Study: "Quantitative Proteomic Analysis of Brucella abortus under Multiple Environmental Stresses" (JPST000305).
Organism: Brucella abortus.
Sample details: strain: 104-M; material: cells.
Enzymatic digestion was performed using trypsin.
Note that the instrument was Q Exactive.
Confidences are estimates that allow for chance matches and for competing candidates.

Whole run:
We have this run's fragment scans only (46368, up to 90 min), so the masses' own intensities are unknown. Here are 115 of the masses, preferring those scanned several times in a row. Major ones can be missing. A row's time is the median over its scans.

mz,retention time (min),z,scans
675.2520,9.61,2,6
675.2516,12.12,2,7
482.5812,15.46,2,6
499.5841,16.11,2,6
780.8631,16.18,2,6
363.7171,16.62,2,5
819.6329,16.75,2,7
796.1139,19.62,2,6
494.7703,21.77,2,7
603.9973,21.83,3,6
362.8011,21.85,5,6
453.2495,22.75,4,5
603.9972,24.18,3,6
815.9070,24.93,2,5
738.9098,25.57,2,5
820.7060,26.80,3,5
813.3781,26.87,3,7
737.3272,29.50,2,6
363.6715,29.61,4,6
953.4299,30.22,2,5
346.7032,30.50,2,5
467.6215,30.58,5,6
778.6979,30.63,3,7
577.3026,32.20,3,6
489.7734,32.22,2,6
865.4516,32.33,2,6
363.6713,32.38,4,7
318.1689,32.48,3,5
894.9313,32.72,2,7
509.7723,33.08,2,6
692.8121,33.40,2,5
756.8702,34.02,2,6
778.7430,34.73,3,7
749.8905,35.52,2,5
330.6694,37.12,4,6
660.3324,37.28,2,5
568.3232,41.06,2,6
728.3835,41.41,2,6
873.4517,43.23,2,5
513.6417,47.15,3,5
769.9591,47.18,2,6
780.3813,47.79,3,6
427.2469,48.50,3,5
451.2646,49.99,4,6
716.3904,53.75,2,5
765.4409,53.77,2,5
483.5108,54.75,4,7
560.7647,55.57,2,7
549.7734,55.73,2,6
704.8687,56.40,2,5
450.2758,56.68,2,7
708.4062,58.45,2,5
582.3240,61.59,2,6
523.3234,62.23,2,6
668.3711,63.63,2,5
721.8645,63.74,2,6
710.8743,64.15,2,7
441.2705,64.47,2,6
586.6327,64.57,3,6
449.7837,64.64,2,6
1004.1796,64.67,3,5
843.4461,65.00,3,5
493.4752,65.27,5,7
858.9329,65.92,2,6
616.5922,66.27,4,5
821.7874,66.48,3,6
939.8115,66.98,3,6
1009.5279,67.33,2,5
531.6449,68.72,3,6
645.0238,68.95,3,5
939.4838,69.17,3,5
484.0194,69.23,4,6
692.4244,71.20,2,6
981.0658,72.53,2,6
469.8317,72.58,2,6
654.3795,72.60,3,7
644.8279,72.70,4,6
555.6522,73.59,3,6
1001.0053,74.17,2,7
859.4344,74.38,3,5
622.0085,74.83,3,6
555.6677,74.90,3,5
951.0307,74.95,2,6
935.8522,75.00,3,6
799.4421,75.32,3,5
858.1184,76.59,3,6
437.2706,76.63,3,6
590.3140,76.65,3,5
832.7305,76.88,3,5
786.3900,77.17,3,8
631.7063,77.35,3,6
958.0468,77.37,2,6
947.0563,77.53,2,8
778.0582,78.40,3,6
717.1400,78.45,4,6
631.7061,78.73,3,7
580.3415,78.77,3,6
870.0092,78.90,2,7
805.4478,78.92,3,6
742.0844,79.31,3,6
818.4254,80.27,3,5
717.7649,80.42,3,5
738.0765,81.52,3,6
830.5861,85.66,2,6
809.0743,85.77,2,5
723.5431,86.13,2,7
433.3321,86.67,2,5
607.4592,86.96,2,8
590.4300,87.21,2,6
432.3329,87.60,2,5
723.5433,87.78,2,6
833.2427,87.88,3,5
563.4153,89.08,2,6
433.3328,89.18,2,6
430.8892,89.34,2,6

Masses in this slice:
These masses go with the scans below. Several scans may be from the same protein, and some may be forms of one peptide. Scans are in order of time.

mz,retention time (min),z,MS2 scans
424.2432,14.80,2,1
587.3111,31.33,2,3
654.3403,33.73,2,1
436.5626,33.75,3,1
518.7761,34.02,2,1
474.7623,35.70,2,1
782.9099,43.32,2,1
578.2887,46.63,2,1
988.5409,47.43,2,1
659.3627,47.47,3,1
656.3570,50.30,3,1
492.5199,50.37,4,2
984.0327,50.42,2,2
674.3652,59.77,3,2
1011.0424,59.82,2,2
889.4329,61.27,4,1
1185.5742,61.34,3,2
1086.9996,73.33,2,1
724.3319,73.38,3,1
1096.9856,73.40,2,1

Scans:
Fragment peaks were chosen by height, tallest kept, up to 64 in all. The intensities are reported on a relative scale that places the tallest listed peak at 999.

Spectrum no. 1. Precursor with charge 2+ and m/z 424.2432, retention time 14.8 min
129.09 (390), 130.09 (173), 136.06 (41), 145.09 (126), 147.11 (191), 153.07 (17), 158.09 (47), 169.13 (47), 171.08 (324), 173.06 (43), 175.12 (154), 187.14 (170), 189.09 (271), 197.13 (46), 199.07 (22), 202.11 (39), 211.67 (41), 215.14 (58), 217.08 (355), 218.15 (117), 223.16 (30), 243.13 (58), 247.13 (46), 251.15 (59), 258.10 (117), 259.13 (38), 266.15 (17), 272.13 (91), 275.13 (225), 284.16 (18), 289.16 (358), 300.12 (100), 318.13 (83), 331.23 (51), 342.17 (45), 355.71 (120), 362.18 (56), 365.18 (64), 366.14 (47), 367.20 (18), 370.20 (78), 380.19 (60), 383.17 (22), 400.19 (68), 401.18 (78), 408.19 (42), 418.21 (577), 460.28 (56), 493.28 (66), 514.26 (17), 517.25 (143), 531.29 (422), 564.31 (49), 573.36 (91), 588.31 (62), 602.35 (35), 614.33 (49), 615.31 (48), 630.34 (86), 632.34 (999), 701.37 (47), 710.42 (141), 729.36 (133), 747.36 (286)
Putative peptide: HHLELAK
Match probability: 99%
Protein: Dehydratase, IlvD/Edd family (BruAb2_0293, Q579F7)
Annotation: {"y1-17": 130.09, "y1": 147.11, "y2": 218.15, "a2": 247.13, "b4^2": 259.13, "b2": 275.13, "y3": 331.23, "y6^2": 355.71, "int. HLE-18": 362.18, "b3-18": 370.20, "int. HLE": 380.19, "y4": 460.28, "int. HLEL": 493.28, "b4": 517.25, "y5": 573.36, "a5": 602.35, "b5": 630.34, "b6": 701.37, "y6": 710.42}
Probably co-isolated: TDTIENR [z=2] - y1 175.12, b2 217.08, y2 289.16, b3 318.13, y3 418.21, y4 531.29, y5 632.34, y6 747.36

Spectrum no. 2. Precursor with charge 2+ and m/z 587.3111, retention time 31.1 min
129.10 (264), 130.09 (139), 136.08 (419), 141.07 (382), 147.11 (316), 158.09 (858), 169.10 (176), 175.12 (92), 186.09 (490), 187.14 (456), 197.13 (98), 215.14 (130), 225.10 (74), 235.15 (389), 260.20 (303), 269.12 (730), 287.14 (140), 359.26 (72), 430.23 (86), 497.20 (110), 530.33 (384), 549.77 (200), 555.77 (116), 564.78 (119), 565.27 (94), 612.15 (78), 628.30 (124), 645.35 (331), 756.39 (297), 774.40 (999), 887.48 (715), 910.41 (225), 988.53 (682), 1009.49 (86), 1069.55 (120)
Putative peptide: NATIEDGNVIK
Match probability: 99%
Protein: Dehydratase, IlvD/Edd family (BruAb2_0293, Q579F7)
Annotation: {"y1-18": 129.10, "y1-17": 130.09, "y1": 147.11, "a2": 158.09, "b2": 186.09, "int. TI-28": 187.14, "int. TI-18": 197.13, "int. TI": 215.14, "y2": 260.20, "b3-18": 269.12, "b3": 287.14, "y3": 359.26, "y5": 530.33, "y6": 645.35, "y7-18": 756.39, "y7": 774.40, "y8": 887.48, "y9": 988.53, "b10-18": 1009.49}

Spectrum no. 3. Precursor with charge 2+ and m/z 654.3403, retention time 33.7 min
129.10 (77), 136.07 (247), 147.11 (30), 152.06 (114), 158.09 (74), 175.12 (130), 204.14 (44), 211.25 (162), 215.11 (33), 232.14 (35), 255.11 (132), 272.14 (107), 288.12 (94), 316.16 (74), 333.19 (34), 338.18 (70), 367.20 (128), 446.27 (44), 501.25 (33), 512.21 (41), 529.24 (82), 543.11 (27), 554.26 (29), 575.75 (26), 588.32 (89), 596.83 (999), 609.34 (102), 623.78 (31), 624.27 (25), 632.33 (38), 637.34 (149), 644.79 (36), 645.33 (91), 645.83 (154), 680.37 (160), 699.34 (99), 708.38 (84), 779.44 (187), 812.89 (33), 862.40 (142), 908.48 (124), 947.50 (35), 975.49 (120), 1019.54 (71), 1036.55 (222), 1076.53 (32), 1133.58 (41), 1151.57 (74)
Putative peptide: DRQEVAYLTGR
Match probability: 99%
Protein: Dehydratase, IlvD/Edd family (BruAb2_0293, Q579F7)
Annotation: {"y1-17": 158.09, "y1": 175.12, "y2-17": 215.11, "y2": 232.14, "b2-17": 255.11, "b2": 272.14, "y3-17": 316.16, "y3": 333.19, "y4": 446.27, "b4-17": 512.21, "b4": 529.24, "y10-17^2": 588.32, "y10^2": 596.83, "y5": 609.34, "precursor-18^2": 645.33, "precursor-17^2": 645.83, "y6": 680.37, "b6": 699.34, "y7": 779.44, "b7": 862.40, "y8": 908.48, "a8": 947.50, "b8": 975.49, "y9": 1036.55, "b9": 1076.53}

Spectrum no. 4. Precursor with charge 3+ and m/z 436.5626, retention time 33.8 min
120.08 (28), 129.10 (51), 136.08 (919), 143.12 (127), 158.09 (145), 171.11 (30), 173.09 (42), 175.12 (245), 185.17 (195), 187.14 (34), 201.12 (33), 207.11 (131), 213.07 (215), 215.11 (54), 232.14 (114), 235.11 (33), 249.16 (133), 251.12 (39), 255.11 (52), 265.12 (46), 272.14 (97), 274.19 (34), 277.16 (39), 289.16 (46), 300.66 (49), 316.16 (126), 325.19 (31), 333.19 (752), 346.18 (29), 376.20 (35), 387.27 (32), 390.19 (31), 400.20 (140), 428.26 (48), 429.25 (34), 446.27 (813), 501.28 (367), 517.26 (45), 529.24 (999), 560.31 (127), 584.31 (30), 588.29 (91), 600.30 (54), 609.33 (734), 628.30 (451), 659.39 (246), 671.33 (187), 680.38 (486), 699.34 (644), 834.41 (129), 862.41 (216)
The same neutral mass as scan 3, at another charge and at about the same time. Recurring here: that scan's b6, b7, y1, y2, y3, y4, y5 and y6.
Putative peptide: DRQEVAYLTGR
Match probability: 99%
Protein: Dehydratase, IlvD/Edd family (BruAb2_0293, Q579F7)
Annotation: {"Y immonium": 136.08, "int. VA-28": 143.12, "y1-17": 158.09, "int. VA": 171.11, "y1": 175.12, "int. AY-28": 207.11, "y2-17": 215.11, "y2": 232.14, "int. AY": 235.11, "int. YL-28": 249.16, "b2-17": 255.11, "b4^2": 265.12, "b2": 272.14, "int. YL": 277.16, "y3-17": 316.16, "y3": 333.19, "y9^3": 346.18, "b3": 400.20, "y4-18": 428.26, "y4-17": 429.25, "y4": 446.27, "b4": 529.24, "y5": 609.33, "b5": 628.30, "y6": 680.38, "b6": 699.34, "a7": 834.41, "b7": 862.41}

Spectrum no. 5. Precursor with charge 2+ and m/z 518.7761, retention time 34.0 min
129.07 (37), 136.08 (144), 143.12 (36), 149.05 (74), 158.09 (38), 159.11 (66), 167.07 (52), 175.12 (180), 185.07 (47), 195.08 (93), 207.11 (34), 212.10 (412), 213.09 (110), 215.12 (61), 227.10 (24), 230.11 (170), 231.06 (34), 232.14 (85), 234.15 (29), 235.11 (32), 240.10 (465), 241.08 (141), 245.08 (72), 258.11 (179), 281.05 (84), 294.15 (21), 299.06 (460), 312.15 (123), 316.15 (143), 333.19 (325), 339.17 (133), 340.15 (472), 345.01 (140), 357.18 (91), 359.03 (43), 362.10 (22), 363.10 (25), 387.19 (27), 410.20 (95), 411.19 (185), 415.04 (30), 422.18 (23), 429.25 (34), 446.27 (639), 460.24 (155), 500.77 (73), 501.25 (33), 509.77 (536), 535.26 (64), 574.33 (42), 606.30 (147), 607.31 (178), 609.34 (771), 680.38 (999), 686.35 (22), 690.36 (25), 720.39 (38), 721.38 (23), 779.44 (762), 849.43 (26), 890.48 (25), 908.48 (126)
Relative to scan 4, the neutral mass is about 271.13 Da lighter. Shared peaks include scan 4's y1, y2, y3, y4, y5 and y6. Shifted by that mass: scan 4's b4 to 258.11 (b2 here), b5 to 357.18 (b3 here).
Putative peptide: QEVAYLTGR
Match probability: 99%
Protein: Dehydratase, IlvD/Edd family (BruAb2_0293, Q579F7)
Annotation: {"Y immonium": 136.08, "y1-17": 158.09, "y1": 175.12, "int. AY-28": 207.11, "y4-17^2": 215.12, "a2": 230.11, "y2": 232.14, "int. AY": 235.11, "b2-18": 240.10, "b2-17": 241.08, "b2": 258.11, "y3": 333.19, "b3-18": 339.17, "b3-17": 340.15, "b3": 357.18, "b4-18": 410.20, "b4-17": 411.19, "y4-17": 429.25, "y4": 446.27, "precursor-18^2": 509.77, "y5": 609.34, "y6": 680.38, "b6-18": 686.35, "y7": 779.44, "y8-18": 890.48, "y8": 908.48}

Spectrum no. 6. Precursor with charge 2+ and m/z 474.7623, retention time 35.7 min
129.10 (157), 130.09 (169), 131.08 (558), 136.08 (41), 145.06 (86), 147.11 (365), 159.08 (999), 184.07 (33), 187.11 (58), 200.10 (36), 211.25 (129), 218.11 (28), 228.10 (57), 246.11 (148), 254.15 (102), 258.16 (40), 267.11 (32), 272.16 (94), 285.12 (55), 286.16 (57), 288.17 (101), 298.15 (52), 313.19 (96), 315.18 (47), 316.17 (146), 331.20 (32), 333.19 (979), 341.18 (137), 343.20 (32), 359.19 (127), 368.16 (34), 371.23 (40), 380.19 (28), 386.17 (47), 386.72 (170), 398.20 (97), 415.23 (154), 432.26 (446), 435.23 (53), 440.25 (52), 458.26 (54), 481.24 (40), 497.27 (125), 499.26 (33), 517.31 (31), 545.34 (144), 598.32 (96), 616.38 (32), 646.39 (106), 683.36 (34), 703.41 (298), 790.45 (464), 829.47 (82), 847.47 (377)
Putative peptide: TGSGTIVWK
Match probability: 99%
Protein: Dehydratase, IlvD/Edd family (BruAb2_0293, Q579F7)
Annotation: {"y1-18": 129.10, "y1-17": 130.09, "a2": 131.08, "int. GS": 145.06, "y1": 147.11, "a3": 218.11, "b3-18": 228.10, "b3": 246.11, "int. GTI-18": 254.15, "int. VW-28": 258.16, "int. GTI": 272.16, "b4-18": 285.12, "int. VW": 286.16, "y2-18": 315.18, "y2-17": 316.17, "y2": 333.19, "y6-18^2": 343.20, "int. SGTI": 359.19, "int. GTIV": 371.23, "b5-18": 386.17, "y7-18^2": 386.72, "y3-17": 415.23, "y3": 432.26, "b6-18": 499.26, "y4": 545.34, "b7-18": 598.32, "y5": 646.39, "y6": 703.41, "y7": 790.45, "y8-18": 829.47, "y8": 847.47}

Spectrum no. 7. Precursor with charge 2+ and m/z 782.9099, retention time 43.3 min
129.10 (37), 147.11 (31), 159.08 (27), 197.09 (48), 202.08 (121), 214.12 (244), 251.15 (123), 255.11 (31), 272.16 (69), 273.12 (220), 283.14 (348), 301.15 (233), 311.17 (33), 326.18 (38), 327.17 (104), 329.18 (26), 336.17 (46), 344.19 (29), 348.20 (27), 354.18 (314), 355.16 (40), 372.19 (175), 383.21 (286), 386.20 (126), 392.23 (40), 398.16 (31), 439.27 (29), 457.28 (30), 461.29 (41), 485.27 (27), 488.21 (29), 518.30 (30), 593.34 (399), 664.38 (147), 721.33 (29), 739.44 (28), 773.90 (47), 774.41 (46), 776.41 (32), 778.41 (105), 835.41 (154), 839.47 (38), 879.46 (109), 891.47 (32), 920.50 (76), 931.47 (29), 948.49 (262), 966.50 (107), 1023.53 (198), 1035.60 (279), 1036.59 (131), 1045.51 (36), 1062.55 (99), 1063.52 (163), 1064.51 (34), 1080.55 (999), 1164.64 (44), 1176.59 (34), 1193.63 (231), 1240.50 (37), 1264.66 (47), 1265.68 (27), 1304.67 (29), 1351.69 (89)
Putative peptide: VNSAIGGSTNAPIHLN
Match probability: 99%
Protein: Dehydratase, IlvD/Edd family (BruAb2_0293, Q579F7)
Annotation: {"int. SA": 159.08, "b2-17": 197.09, "int. NS": 202.08, "b2": 214.12, "int. IH": 251.15, "int. NSA-18": 255.11, "int. SAI": 272.16, "int. NSA": 273.12, "b3-18": 283.14, "b3": 301.15, "int. SAIG": 329.18, "a4": 344.19, "int. PIH": 348.20, "b4-18": 354.18, "b4-17": 355.16, "b4": 372.19, "y3": 383.21, "int. NSAI": 386.20, "a5": 457.28, "int. PIHL": 461.29, "b5": 485.27, "y5": 593.34, "y6": 664.38, "precursor-18^2": 773.90, "y7": 778.41, "y8": 879.46, "y9-18": 948.49, "y9": 966.50, "y10": 1023.53, "y11-18": 1062.55, "y11-17": 1063.52, "y11": 1080.55, "y12-17": 1176.59, "y12": 1193.63, "y13": 1264.66, "y14": 1351.69}

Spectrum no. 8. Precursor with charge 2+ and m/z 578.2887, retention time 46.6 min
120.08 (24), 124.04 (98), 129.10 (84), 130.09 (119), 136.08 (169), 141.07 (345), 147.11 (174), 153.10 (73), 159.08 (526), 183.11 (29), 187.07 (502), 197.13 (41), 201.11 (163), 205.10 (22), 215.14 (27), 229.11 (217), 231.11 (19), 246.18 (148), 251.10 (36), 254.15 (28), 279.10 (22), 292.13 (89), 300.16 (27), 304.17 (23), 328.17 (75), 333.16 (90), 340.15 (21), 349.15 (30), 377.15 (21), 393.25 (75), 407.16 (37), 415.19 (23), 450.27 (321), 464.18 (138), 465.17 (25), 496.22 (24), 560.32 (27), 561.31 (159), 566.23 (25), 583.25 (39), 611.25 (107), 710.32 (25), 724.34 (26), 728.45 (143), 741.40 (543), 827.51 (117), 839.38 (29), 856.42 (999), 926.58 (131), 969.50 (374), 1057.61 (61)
Putative peptide: GEIDYQGFVK
Match probability: 99%
Protein: Dehydratase, IlvD/Edd family (BruAb2_0293, Q579F7)
Annotation: {"F immonium": 120.08, "y1-18": 129.10, "y1-17": 130.09, "Y immonium": 136.08, "y1": 147.11, "a2": 159.08, "b2": 187.07, "int. GF": 205.10, "y2": 246.18, "int. DY-28": 251.10, "int. DY": 279.10, "int. YQ": 292.13, "b3": 300.16, "int. GFV": 304.17, "int. QGF": 333.16, "int. YQG": 349.15, "y3": 393.25, "int. DYQ": 407.16, "b4": 415.19, "y4": 450.27, "int. DYQG": 464.18, "int. YQGF": 496.22, "y5-17": 561.31, "y6": 741.40, "y7": 856.42, "y8": 969.50}

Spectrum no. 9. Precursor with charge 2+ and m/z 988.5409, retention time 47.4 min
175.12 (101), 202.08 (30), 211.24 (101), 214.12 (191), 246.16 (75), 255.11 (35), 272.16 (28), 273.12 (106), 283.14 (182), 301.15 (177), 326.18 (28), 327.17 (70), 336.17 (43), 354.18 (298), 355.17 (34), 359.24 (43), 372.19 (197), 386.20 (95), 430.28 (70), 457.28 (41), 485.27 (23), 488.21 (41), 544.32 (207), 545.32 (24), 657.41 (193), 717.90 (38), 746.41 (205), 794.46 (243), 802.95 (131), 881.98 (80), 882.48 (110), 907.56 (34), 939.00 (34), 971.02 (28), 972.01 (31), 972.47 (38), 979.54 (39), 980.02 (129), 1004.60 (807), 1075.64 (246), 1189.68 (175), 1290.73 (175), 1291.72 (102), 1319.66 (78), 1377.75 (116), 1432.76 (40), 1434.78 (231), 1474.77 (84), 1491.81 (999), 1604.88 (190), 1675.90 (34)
Relative to scan 7, this peptide measures about 411.26 Da heavier. Recurring here: scan 7's b2, b3, b4 and b5. Moved by the same mass: scan 7's y3 to 794.46 (y7 here), y5 to 1004.60 (y9 here), y6 to 1075.64 (y10 here), y7 to 1189.68 (y11 here), y8 to 1290.73 (y12 here).
Putative peptide: VNSAIGGSTNAPIHLNALAR
Match probability: 99%
Protein: Dehydratase, IlvD/Edd family (BruAb2_0293, Q579F7)
Annotation: {"y1": 175.12, "int. NS": 202.08, "b2": 214.12, "y2": 246.16, "int. NSA-18": 255.11, "int. SAI": 272.16, "int. NSA": 273.12, "b3-18": 283.14, "b3": 301.15, "b4-18": 354.18, "b4-17": 355.17, "y3": 359.24, "b4": 372.19, "int. NSAI": 386.20, "y4": 430.28, "a5": 457.28, "b5": 485.27, "y5": 544.32, "y6": 657.41, "y14^2": 717.90, "y15^2": 746.41, "y7": 794.46, "y16^2": 802.95, "y18^2": 881.98, "y18^2 M+1": 882.48, "y8": 907.56, "y19^2": 939.00, "b11": 972.47, "precursor-18^2": 979.54, "precursor-17^2": 980.02, "y9": 1004.60, "y10": 1075.64, "y11": 1189.68, "y12": 1290.73, "b14": 1319.66, "y13": 1377.75, "b15": 1432.76, "y14": 1434.78, "y15-17": 1474.77, "y15": 1491.81, "y16": 1604.88}

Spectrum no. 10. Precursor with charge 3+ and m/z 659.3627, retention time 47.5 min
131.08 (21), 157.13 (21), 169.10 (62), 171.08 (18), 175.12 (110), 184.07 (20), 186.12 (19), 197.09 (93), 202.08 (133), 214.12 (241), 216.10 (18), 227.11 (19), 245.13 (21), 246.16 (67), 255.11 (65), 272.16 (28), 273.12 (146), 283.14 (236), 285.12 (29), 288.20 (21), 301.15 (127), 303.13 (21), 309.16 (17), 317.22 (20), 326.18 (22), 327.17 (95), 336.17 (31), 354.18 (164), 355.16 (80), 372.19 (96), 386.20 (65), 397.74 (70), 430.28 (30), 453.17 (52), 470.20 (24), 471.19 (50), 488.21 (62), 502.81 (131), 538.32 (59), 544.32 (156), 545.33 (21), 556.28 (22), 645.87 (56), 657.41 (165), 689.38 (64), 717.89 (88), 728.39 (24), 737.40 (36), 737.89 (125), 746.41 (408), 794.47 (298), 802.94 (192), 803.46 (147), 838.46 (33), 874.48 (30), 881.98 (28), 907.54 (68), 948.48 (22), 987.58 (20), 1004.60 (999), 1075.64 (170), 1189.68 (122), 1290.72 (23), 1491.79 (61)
The same neutral mass as scan 9, at another charge and at about the same time. The peaks in common include that scan's y10, y11, y12, y14^2, y15, y15^2, y16^2 and y18^2.
Putative peptide: VNSAIGGSTNAPIHLNALAR
Match probability: 99%
Protein: Dehydratase, IlvD/Edd family (BruAb2_0293, Q579F7)
Annotation: {"int. AP": 169.10, "y1": 175.12, "int. NS-18": 184.07, "a2": 186.12, "b2-17": 197.09, "int. NS": 202.08, "b2": 214.12, "int. TN": 216.10, "y2": 246.16, "int. NSA-18": 255.11, "int. SAI": 272.16, "int. NSA": 273.12, "b3-18": 283.14, "int. STN-18": 285.12, "b3": 301.15, "int. STN": 303.13, "b4-18": 354.18, "b4-17": 355.16, "b4": 372.19, "int. NSAI": 386.20, "y7^2": 397.74, "y4": 430.28, "y9^2": 502.81, "y10^2": 538.32, "y5": 544.32, "y12^2": 645.87, "y6": 657.41, "y13^2": 689.38, "y14^2": 717.89, "y15-18^2": 737.40, "y15-17^2": 737.89, "y15^2": 746.41, "y7": 794.47, "y16^2": 802.94, "y17^2": 838.46, "y18^2": 881.98, "y8": 907.54, "y9-17": 987.58, "y9": 1004.60, "y10": 1075.64, "y11": 1189.68, "y12": 1290.72, "y15": 1491.79}

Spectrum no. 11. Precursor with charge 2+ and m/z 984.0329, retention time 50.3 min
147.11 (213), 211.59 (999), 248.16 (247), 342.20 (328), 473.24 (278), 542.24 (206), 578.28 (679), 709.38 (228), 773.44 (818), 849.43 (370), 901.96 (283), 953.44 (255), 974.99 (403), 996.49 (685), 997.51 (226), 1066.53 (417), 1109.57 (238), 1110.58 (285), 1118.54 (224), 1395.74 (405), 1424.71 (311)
Putative peptide: IVEMVHEDLKPSDILTK
Match probability: 99%
Protein: Dehydratase, IlvD/Edd family (BruAb2_0293, Q579F7)
Annotation: {"y1": 147.11, "y2": 248.16, "b3": 342.20, "b4": 473.24, "y7": 773.44, "b16-18^2": 901.96, "b8": 953.44, "b9": 1066.53, "y12": 1395.74}

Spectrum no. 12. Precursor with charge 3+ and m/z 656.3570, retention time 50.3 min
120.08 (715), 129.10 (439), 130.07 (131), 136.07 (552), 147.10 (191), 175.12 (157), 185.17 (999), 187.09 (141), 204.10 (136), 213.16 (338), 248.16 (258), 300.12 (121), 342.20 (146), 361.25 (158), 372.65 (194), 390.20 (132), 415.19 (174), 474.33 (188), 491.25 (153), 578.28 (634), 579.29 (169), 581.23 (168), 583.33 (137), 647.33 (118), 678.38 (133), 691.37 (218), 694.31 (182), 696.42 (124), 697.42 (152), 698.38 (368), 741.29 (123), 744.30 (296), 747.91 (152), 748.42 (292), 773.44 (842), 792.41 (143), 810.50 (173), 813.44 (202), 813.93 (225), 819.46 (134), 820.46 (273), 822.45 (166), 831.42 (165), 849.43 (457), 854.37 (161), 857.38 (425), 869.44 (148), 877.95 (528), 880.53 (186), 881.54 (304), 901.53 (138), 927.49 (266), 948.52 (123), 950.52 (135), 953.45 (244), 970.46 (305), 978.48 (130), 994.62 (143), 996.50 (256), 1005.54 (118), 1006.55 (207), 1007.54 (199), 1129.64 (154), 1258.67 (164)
The same neutral mass as scan 11, in a different charge state and at about the same time. Shared peaks include that scan's b3, b8, y2 and y7.
Putative peptide: IVEMVHEDLKPSDILTK
Match probability: 99%
Protein: Dehydratase, IlvD/Edd family (BruAb2_0293, Q579F7)
Annotation: {"y1-18": 129.10, "a2": 185.17, "b2": 213.16, "y2": 248.16, "int. PSD": 300.12, "b3": 342.20, "y3": 361.25, "y4": 474.33, "b6-18": 691.37, "y12^2": 698.38, "y13^2": 747.91, "y7": 773.44, "y14^2": 813.44, "y15-17^2": 869.44, "y15^2": 877.95, "y8": 901.53, "y16^2": 927.49, "b8": 953.45, "y10": 1129.64, "y11": 1258.67}

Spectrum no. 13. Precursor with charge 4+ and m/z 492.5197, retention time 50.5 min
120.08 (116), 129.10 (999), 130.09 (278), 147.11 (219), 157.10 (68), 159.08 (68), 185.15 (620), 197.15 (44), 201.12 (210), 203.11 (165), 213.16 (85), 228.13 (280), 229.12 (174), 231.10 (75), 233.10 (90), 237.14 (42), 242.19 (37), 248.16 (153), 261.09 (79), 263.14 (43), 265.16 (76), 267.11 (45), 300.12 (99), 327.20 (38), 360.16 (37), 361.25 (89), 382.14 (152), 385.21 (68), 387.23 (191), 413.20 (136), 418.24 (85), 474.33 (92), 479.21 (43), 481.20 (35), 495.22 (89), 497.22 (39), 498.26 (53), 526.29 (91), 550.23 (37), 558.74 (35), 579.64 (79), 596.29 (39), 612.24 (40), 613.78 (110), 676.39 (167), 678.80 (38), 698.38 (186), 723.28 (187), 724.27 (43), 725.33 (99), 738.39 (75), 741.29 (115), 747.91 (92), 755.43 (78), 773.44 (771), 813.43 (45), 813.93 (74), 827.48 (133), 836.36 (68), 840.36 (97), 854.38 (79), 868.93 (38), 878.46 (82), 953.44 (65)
The same neutral mass as scan 12, in a different charge state and at about the same time. The peaks in common include scan 12's b8, y2, y3, y4, y7, y12^2, y13^2 and y14^2.
Putative peptide: IVEMVHEDLKPSDILTK
Match probability: 99%
Protein: Dehydratase, IlvD/Edd family (BruAb2_0293, Q579F7)
Annotation: {"y1-18": 129.10, "y1": 147.11, "b2": 213.16, "y2": 248.16, "int. PSD": 300.12, "int. VEM": 360.16, "y3": 361.25, "int. HED": 382.14, "y7^2": 387.23, "int. PSDI": 413.20, "y4": 474.33, "int. VHED": 481.20, "int. HEDL": 495.22, "int. PSDIL": 526.29, "y6": 676.39, "y12^2": 698.38, "y13^2": 747.91, "y7-18": 755.43, "y7": 773.44, "y14^2": 813.43, "y14^2 M+1": 813.93, "b8": 953.44}

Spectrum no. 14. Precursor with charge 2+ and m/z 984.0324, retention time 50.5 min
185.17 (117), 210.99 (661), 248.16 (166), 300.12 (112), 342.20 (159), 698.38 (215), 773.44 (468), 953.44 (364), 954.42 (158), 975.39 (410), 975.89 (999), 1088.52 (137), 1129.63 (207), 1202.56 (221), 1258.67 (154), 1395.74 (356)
Same neutral mass as scan 13, in a different charge state and at about the same time. Shared peaks include that scan's b8, y2, y7 and y12^2.
Putative peptide: IVEMVHEDLKPSDILTK
Match probability: 90%
Protein: Dehydratase, IlvD/Edd family (BruAb2_0293, Q579F7)
Annotation: {"a2": 185.17, "y2": 248.16, "int. PSD": 300.12, "b3": 342.20, "y12^2": 698.38, "y7": 773.44, "b8": 953.44, "y10": 1129.63, "y11": 1258.67, "y12": 1395.74}

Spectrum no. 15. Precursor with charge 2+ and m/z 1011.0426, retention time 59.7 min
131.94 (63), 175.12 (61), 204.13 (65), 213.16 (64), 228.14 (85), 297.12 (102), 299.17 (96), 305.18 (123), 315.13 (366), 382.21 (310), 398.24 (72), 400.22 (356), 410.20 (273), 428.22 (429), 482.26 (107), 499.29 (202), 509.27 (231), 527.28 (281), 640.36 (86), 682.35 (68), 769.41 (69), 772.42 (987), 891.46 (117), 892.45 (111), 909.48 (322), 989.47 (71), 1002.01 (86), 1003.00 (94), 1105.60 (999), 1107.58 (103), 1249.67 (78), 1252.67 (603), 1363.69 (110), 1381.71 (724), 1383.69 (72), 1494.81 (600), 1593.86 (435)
Putative peptide: EAGGIVIEFPVHPIQETGK
Match probability: 99%
Protein: Dehydratase, IlvD/Edd family (BruAb2_0293, Q579F7)
Annotation: {"y2": 204.13, "int. IV": 213.16, "int. GGI": 228.14, "b4-18": 297.12, "int. AGGI": 299.17, "y3": 305.18, "b4": 315.13, "a5": 400.22, "b5-18": 410.20, "b5": 428.22, "a6": 499.29, "b6-18": 509.27, "b6": 527.28, "b7": 640.36, "y12-18^2": 682.35, "b8": 769.41, "y7": 772.42, "y8-18": 891.46, "y8-17": 892.45, "y8": 909.48, "y10": 1105.60, "b12": 1249.67, "y11": 1252.67, "y12-18": 1363.69, "y12": 1381.71, "y13": 1494.81, "y14": 1593.86}

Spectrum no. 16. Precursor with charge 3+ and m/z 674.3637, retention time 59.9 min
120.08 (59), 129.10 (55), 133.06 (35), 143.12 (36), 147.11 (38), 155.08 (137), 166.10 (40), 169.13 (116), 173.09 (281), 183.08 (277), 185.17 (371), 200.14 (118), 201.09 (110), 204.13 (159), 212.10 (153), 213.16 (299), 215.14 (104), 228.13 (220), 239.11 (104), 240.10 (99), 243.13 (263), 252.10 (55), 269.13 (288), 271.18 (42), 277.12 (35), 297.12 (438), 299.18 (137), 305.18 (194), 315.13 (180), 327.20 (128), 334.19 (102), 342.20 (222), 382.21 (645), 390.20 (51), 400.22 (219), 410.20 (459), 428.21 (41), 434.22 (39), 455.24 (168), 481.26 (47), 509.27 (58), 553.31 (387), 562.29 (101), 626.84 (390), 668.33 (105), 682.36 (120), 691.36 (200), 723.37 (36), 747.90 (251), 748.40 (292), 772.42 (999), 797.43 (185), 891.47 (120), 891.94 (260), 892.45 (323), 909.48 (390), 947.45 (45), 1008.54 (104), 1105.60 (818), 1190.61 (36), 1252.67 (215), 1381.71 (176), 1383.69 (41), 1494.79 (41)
The same neutral mass as scan 15, at another charge and at about the same time. The peaks in common include that scan's y2, y3, y7, y8, y10, y11, y12 and y13.
Putative peptide: EAGGIVIEFPVHPIQETGK
Match probability: 99%
Protein: Dehydratase, IlvD/Edd family (BruAb2_0293, Q579F7)
Annotation: {"F immonium": 120.08, "y1-18": 129.10, "y1": 147.11, "a2": 173.09, "b2-18": 183.08, "int. IV-28": 185.17, "b2": 201.09, "y2": 204.13, "int. IV": 213.16, "int. IE-28": 215.14, "int. GGI": 228.13, "b3-18": 240.10, "int. IE": 243.13, "int. EF": 277.12, "b4-18": 297.12, "y3": 305.18, "b4": 315.13, "int. GGIV": 327.20, "int. PVH": 334.19, "int. VIE": 342.20, "int. IEF": 390.20, "a5": 400.22, "b5-18": 410.20, "b5": 428.21, "y4": 434.22, "y8^2": 455.24, "b6-18": 509.27, "y10^2": 553.31, "y5": 562.29, "y11^2": 626.84, "y12-18^2": 682.36, "y12^2": 691.36, "y13^2": 747.90, "y13^2 M+1": 748.40, "y7": 772.42, "y14^2": 797.43, "y8-18": 891.47, "y8-17": 892.45, "y8": 909.48, "y9": 1008.54, "y10": 1105.60, "y11": 1252.67, "y12": 1381.71, "y13": 1494.79}

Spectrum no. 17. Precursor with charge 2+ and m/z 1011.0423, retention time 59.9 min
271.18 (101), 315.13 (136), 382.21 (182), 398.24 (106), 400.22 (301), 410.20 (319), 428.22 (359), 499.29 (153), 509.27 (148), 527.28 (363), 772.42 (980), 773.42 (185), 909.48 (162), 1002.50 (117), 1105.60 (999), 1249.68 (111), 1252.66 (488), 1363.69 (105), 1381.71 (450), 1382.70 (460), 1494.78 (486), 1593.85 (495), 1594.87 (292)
The same precursor as scan 15 and at about the same time. Shared peaks include that scan's b12, y7, y8, y10, y11, y12, y13 and y14.
Putative peptide: EAGGIVIEFPVHPIQETGK
Match probability: 90%
Protein: Dehydratase, IlvD/Edd family (BruAb2_0293, Q579F7)
Annotation: {"b4": 315.13, "a5": 400.22, "b5-18": 410.20, "b5": 428.22, "a6": 499.29, "b6-18": 509.27, "b6": 527.28, "y7": 772.42, "y8": 909.48, "y10": 1105.60, "b12": 1249.68, "y11": 1252.66, "y12-18": 1363.69, "y12": 1381.71, "y12 M+1": 1382.70, "y13": 1494.78, "y14": 1593.85}

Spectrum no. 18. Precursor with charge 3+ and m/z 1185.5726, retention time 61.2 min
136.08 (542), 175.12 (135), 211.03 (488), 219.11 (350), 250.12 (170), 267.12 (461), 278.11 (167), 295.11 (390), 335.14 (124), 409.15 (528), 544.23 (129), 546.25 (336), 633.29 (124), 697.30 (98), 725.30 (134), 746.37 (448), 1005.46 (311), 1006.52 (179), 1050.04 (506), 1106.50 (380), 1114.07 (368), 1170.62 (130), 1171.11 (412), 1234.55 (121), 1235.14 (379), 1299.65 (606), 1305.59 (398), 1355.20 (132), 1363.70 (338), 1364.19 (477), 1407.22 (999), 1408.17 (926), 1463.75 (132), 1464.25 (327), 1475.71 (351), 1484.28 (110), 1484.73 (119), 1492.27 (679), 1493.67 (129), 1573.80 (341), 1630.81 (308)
Putative peptide: YMNYGLSQEELQSGRPIIGIAQTGSDLSPC(cam)NR
Match probability: 99%
Protein: Dehydratase, IlvD/Edd family (BruAb2_0293, Q579F7)
Annotation: {"Y immonium": 136.08, "y1": 175.12, "int. NY-28": 250.12, "a2": 267.12, "int. NY": 278.11, "b2": 295.11, "int. NYG": 335.14, "b3": 409.15, "y4": 546.25, "y5": 633.29, "b6-17": 725.30, "y6": 746.37, "y9": 1005.46, "y19^2": 1006.52, "y20^2": 1050.04, "y10": 1106.50, "y21^2": 1114.07, "y22^2": 1170.62, "y11": 1234.55, "y23^2": 1235.14, "y24^2": 1299.65, "y12": 1305.59, "y25-17^2": 1355.20, "y25^2": 1363.70, "y26^2": 1407.22, "y27^2": 1463.75, "y27^2 M+1": 1464.25, "y14": 1475.71, "y28^2": 1492.27, "y29^2": 1573.80, "y30^2": 1630.81}

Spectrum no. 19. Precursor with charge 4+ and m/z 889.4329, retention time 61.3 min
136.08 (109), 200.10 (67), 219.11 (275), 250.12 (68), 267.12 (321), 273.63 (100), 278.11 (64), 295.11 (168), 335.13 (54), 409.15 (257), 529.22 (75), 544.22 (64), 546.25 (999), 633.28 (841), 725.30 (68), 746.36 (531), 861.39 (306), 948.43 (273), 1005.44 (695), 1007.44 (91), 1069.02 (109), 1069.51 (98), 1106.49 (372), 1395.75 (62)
The same neutral mass as scan 18, at another charge and at about the same time. Shared peaks include scan 18's b2, b3, y4, y5, y6, y9 and y10.
Putative peptide: YMNYGLSQEELQSGRPIIGIAQTGSDLSPC(cam)NR
Match probability: 90%
Protein: Dehydratase, IlvD/Edd family (BruAb2_0293, Q579F7)
Annotation: {"Y immonium": 136.08, "int. AQ": 200.10, "int. NY-28": 250.12, "a2": 267.12, "y4^2": 273.63, "int. NY": 278.11, "b2": 295.11, "int. NYG": 335.13, "b3": 409.15, "y4-17": 529.22, "y4": 546.25, "y5": 633.28, "b6-17": 725.30, "y6": 746.36, "y7": 861.39, "y8": 948.43, "y9": 1005.44, "b19^2": 1069.02, "y10": 1106.49}

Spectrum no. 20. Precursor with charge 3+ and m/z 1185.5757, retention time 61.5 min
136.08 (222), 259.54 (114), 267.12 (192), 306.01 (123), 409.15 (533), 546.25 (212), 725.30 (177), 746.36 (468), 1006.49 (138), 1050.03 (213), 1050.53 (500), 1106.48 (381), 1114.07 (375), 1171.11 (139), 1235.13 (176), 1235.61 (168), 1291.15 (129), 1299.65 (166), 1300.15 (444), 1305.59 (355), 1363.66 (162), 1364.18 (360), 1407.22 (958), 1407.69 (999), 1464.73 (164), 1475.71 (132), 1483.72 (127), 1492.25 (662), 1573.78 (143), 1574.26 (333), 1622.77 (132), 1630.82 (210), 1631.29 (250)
Same neutral mass as scan 19, at another charge and at about the same time. Recurring here: that scan's b3, y4, y6 and y10.
Putative peptide: YMNYGLSQEELQSGRPIIGIAQTGSDLSPC(cam)NR
Match probability: 90%
Protein: Dehydratase, IlvD/Edd family (BruAb2_0293, Q579F7)
Annotation: {"Y immonium": 136.08, "a2": 267.12, "b3": 409.15, "y4": 546.25, "b6-17": 725.30, "y6": 746.36, "y20^2": 1050.03, "y20^2 M+1": 1050.53, "y10": 1106.48, "y21^2": 1114.07, "y23^2": 1235.13, "y24-17^2": 1291.15, "y24^2": 1299.65, "y24^2 M+1": 1300.15, "y12": 1305.59, "y25^2": 1363.66, "y26^2": 1407.22, "y14": 1475.71, "y28-17^2": 1483.72, "y28^2": 1492.25, "y29^2": 1573.78, "y30^2": 1630.82}

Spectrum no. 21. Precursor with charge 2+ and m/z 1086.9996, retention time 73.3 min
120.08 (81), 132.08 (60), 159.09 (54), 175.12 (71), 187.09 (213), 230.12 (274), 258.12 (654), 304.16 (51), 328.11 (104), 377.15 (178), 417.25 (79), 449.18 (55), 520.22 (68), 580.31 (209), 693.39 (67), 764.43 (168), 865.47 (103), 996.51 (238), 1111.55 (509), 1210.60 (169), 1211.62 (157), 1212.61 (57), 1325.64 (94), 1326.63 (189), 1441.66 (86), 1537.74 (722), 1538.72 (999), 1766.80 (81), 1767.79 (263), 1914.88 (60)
Putative peptide: AWFDNPDDVDMTALYLER with an M+2 precursor
Match probability: 99%
Protein: Dehydratase, IlvD/Edd family (BruAb2_0293, Q579F7)
Annotation: {"F immonium": 120.08, "W immonium": 159.09, "y1": 175.12, "b2": 258.12, "y2": 304.16, "int. PDD": 328.11, "int. FDN": 377.15, "y3": 417.25, "int. WFD": 449.18, "b4": 520.22, "y4": 580.31, "y5": 693.39, "y6": 764.43, "y7": 865.47, "y8": 996.51, "y9": 1111.55, "y10": 1210.60, "y11": 1325.64, "y11 M+1": 1326.63, "y13": 1537.74, "y15": 1766.80}

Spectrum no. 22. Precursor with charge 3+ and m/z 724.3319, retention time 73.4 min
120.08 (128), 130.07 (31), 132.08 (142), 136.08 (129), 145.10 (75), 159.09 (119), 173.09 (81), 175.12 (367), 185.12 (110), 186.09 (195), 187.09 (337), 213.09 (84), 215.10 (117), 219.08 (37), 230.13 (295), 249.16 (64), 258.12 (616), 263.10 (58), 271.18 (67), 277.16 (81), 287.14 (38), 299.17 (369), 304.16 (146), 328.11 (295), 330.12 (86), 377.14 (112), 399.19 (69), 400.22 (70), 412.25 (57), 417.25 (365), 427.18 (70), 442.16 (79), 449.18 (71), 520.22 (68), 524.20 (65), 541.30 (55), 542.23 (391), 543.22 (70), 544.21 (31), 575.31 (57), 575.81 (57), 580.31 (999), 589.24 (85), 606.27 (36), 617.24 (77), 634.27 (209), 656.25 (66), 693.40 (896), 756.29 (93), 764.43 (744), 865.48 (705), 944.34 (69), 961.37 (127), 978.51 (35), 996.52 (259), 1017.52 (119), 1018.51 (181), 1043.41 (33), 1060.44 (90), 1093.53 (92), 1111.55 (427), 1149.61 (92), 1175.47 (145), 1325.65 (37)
Putative peptide: AWFDNPDDVDMTALYLER
Match probability: 99%
Protein: Dehydratase, IlvD/Edd family (BruAb2_0293, Q579F7)
Annotation: {"F immonium": 120.08, "Y immonium": 136.08, "int. TA-28": 145.10, "W immonium": 159.09, "int. TA": 173.09, "y1": 175.12, "int. PD": 213.09, "a2": 230.13, "int. LY-28": 249.16, "b2": 258.12, "int. FD": 263.10, "int. LY": 277.16, "y2-17": 287.14, "y2": 304.16, "int. PDD": 328.11, "int. FDN": 377.14, "y3-17": 400.22, "y3": 417.25, "int. PDDV": 427.18, "int. WFD": 449.18, "b4": 520.22, "y4": 580.31, "a5": 606.27, "b5-17": 617.24, "b5": 634.27, "y5": 693.40, "y6": 764.43, "y7": 865.48, "b8": 961.37, "y8-18": 978.51, "y8": 996.52, "b9-17": 1043.41, "b9": 1060.44, "y9-18": 1093.53, "y9": 1111.55, "b10": 1175.47, "y11": 1325.65}

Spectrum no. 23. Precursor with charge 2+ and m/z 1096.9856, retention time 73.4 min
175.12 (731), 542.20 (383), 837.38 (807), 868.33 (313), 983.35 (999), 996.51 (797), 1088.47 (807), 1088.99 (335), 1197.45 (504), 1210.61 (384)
Putative peptide: AWFDNPDDVDMTALYLER plus a sodium ion in place of a proton (+21.982 Da), site not determined
Match probability: 40%
Protein: Dehydratase, IlvD/Edd family (BruAb2_0293, Q579F7), if the peptide is right
Annotation: {"y1": 175.12, "b4": 542.20, "b7": 868.33, "b8": 983.35, "y8": 996.51, "precursor-17^2": 1088.47, "b10": 1197.45, "y10": 1210.61}

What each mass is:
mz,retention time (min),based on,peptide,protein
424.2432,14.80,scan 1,HHLELAK,"Dehydratase, IlvD/Edd family (Q579F7)"
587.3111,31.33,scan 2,NATIEDGNVIK,"Dehydratase, IlvD/Edd family (Q579F7)"
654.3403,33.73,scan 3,DRQEVAYLTGR,"Dehydratase, IlvD/Edd family (Q579F7)"
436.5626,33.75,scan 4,DRQEVAYLTGR,"Dehydratase, IlvD/Edd family (Q579F7)"
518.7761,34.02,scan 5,QEVAYLTGR,"Dehydratase, IlvD/Edd family (Q579F7)"
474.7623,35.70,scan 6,TGSGTIVWK,"Dehydratase, IlvD/Edd family (Q579F7)"
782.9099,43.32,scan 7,VNSAIGGSTNAPIHLN,"Dehydratase, IlvD/Edd family (Q579F7)"
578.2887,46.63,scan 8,GEIDYQGFVK,"Dehydratase, IlvD/Edd family (Q579F7)"
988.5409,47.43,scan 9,VNSAIGGSTNAPIHLNALAR,"Dehydratase, IlvD/Edd family (Q579F7)"
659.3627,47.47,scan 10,VNSAIGGSTNAPIHLNALAR,"Dehydratase, IlvD/Edd family (Q579F7)"
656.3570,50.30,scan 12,IVEMVHEDLKPSDILTK,"Dehydratase, IlvD/Edd family (Q579F7)"
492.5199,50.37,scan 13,IVEMVHEDLKPSDILTK,"Dehydratase, IlvD/Edd family (Q579F7)"
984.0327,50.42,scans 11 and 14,IVEMVHEDLKPSDILTK,"Dehydratase, IlvD/Edd family (Q579F7)"
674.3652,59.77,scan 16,EAGGIVIEFPVHPIQETGK,"Dehydratase, IlvD/Edd family (Q579F7)"
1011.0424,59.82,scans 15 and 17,EAGGIVIEFPVHPIQETGK,"Dehydratase, IlvD/Edd family (Q579F7)"
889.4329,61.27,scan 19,YMNYGLSQEELQSGRPIIGIAQTGSDLSPC(cam)NR,"Dehydratase, IlvD/Edd family (Q579F7)"
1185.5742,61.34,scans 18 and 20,YMNYGLSQEELQSGRPIIGIAQTGSDLSPC(cam)NR,"Dehydratase, IlvD/Edd family (Q579F7)"
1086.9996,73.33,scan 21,AWFDNPDDVDMTALYLER with an M+2 precursor,"Dehydratase, IlvD/Edd family (Q579F7)"
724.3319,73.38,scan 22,AWFDNPDDVDMTALYLER,"Dehydratase, IlvD/Edd family (Q579F7)"
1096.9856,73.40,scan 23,AWFDNPDDVDMTALYLER with a sodium ion in place of a proton (+21.982 Da) (unlocalised) (only a guess),"Dehydratase, IlvD/Edd family (Q579F7), if the peptide is right"

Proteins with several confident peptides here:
- Scans 1, 2, 3, 4, 5, 6, 7, 8, 9, 10, 11, 12, 13, 14, 15, 16, 17, 18, 19, 20, 21 and 22: 12 peptides of Dehydratase, IlvD/Edd family (BruAb2_0293, Q579F7). These scans cover residues 16-72, 80-98, 167-175, 183-192, 236-246, 248-264, 273-292 and 364-374 of its 601 residues. Scan 23 may belong here too.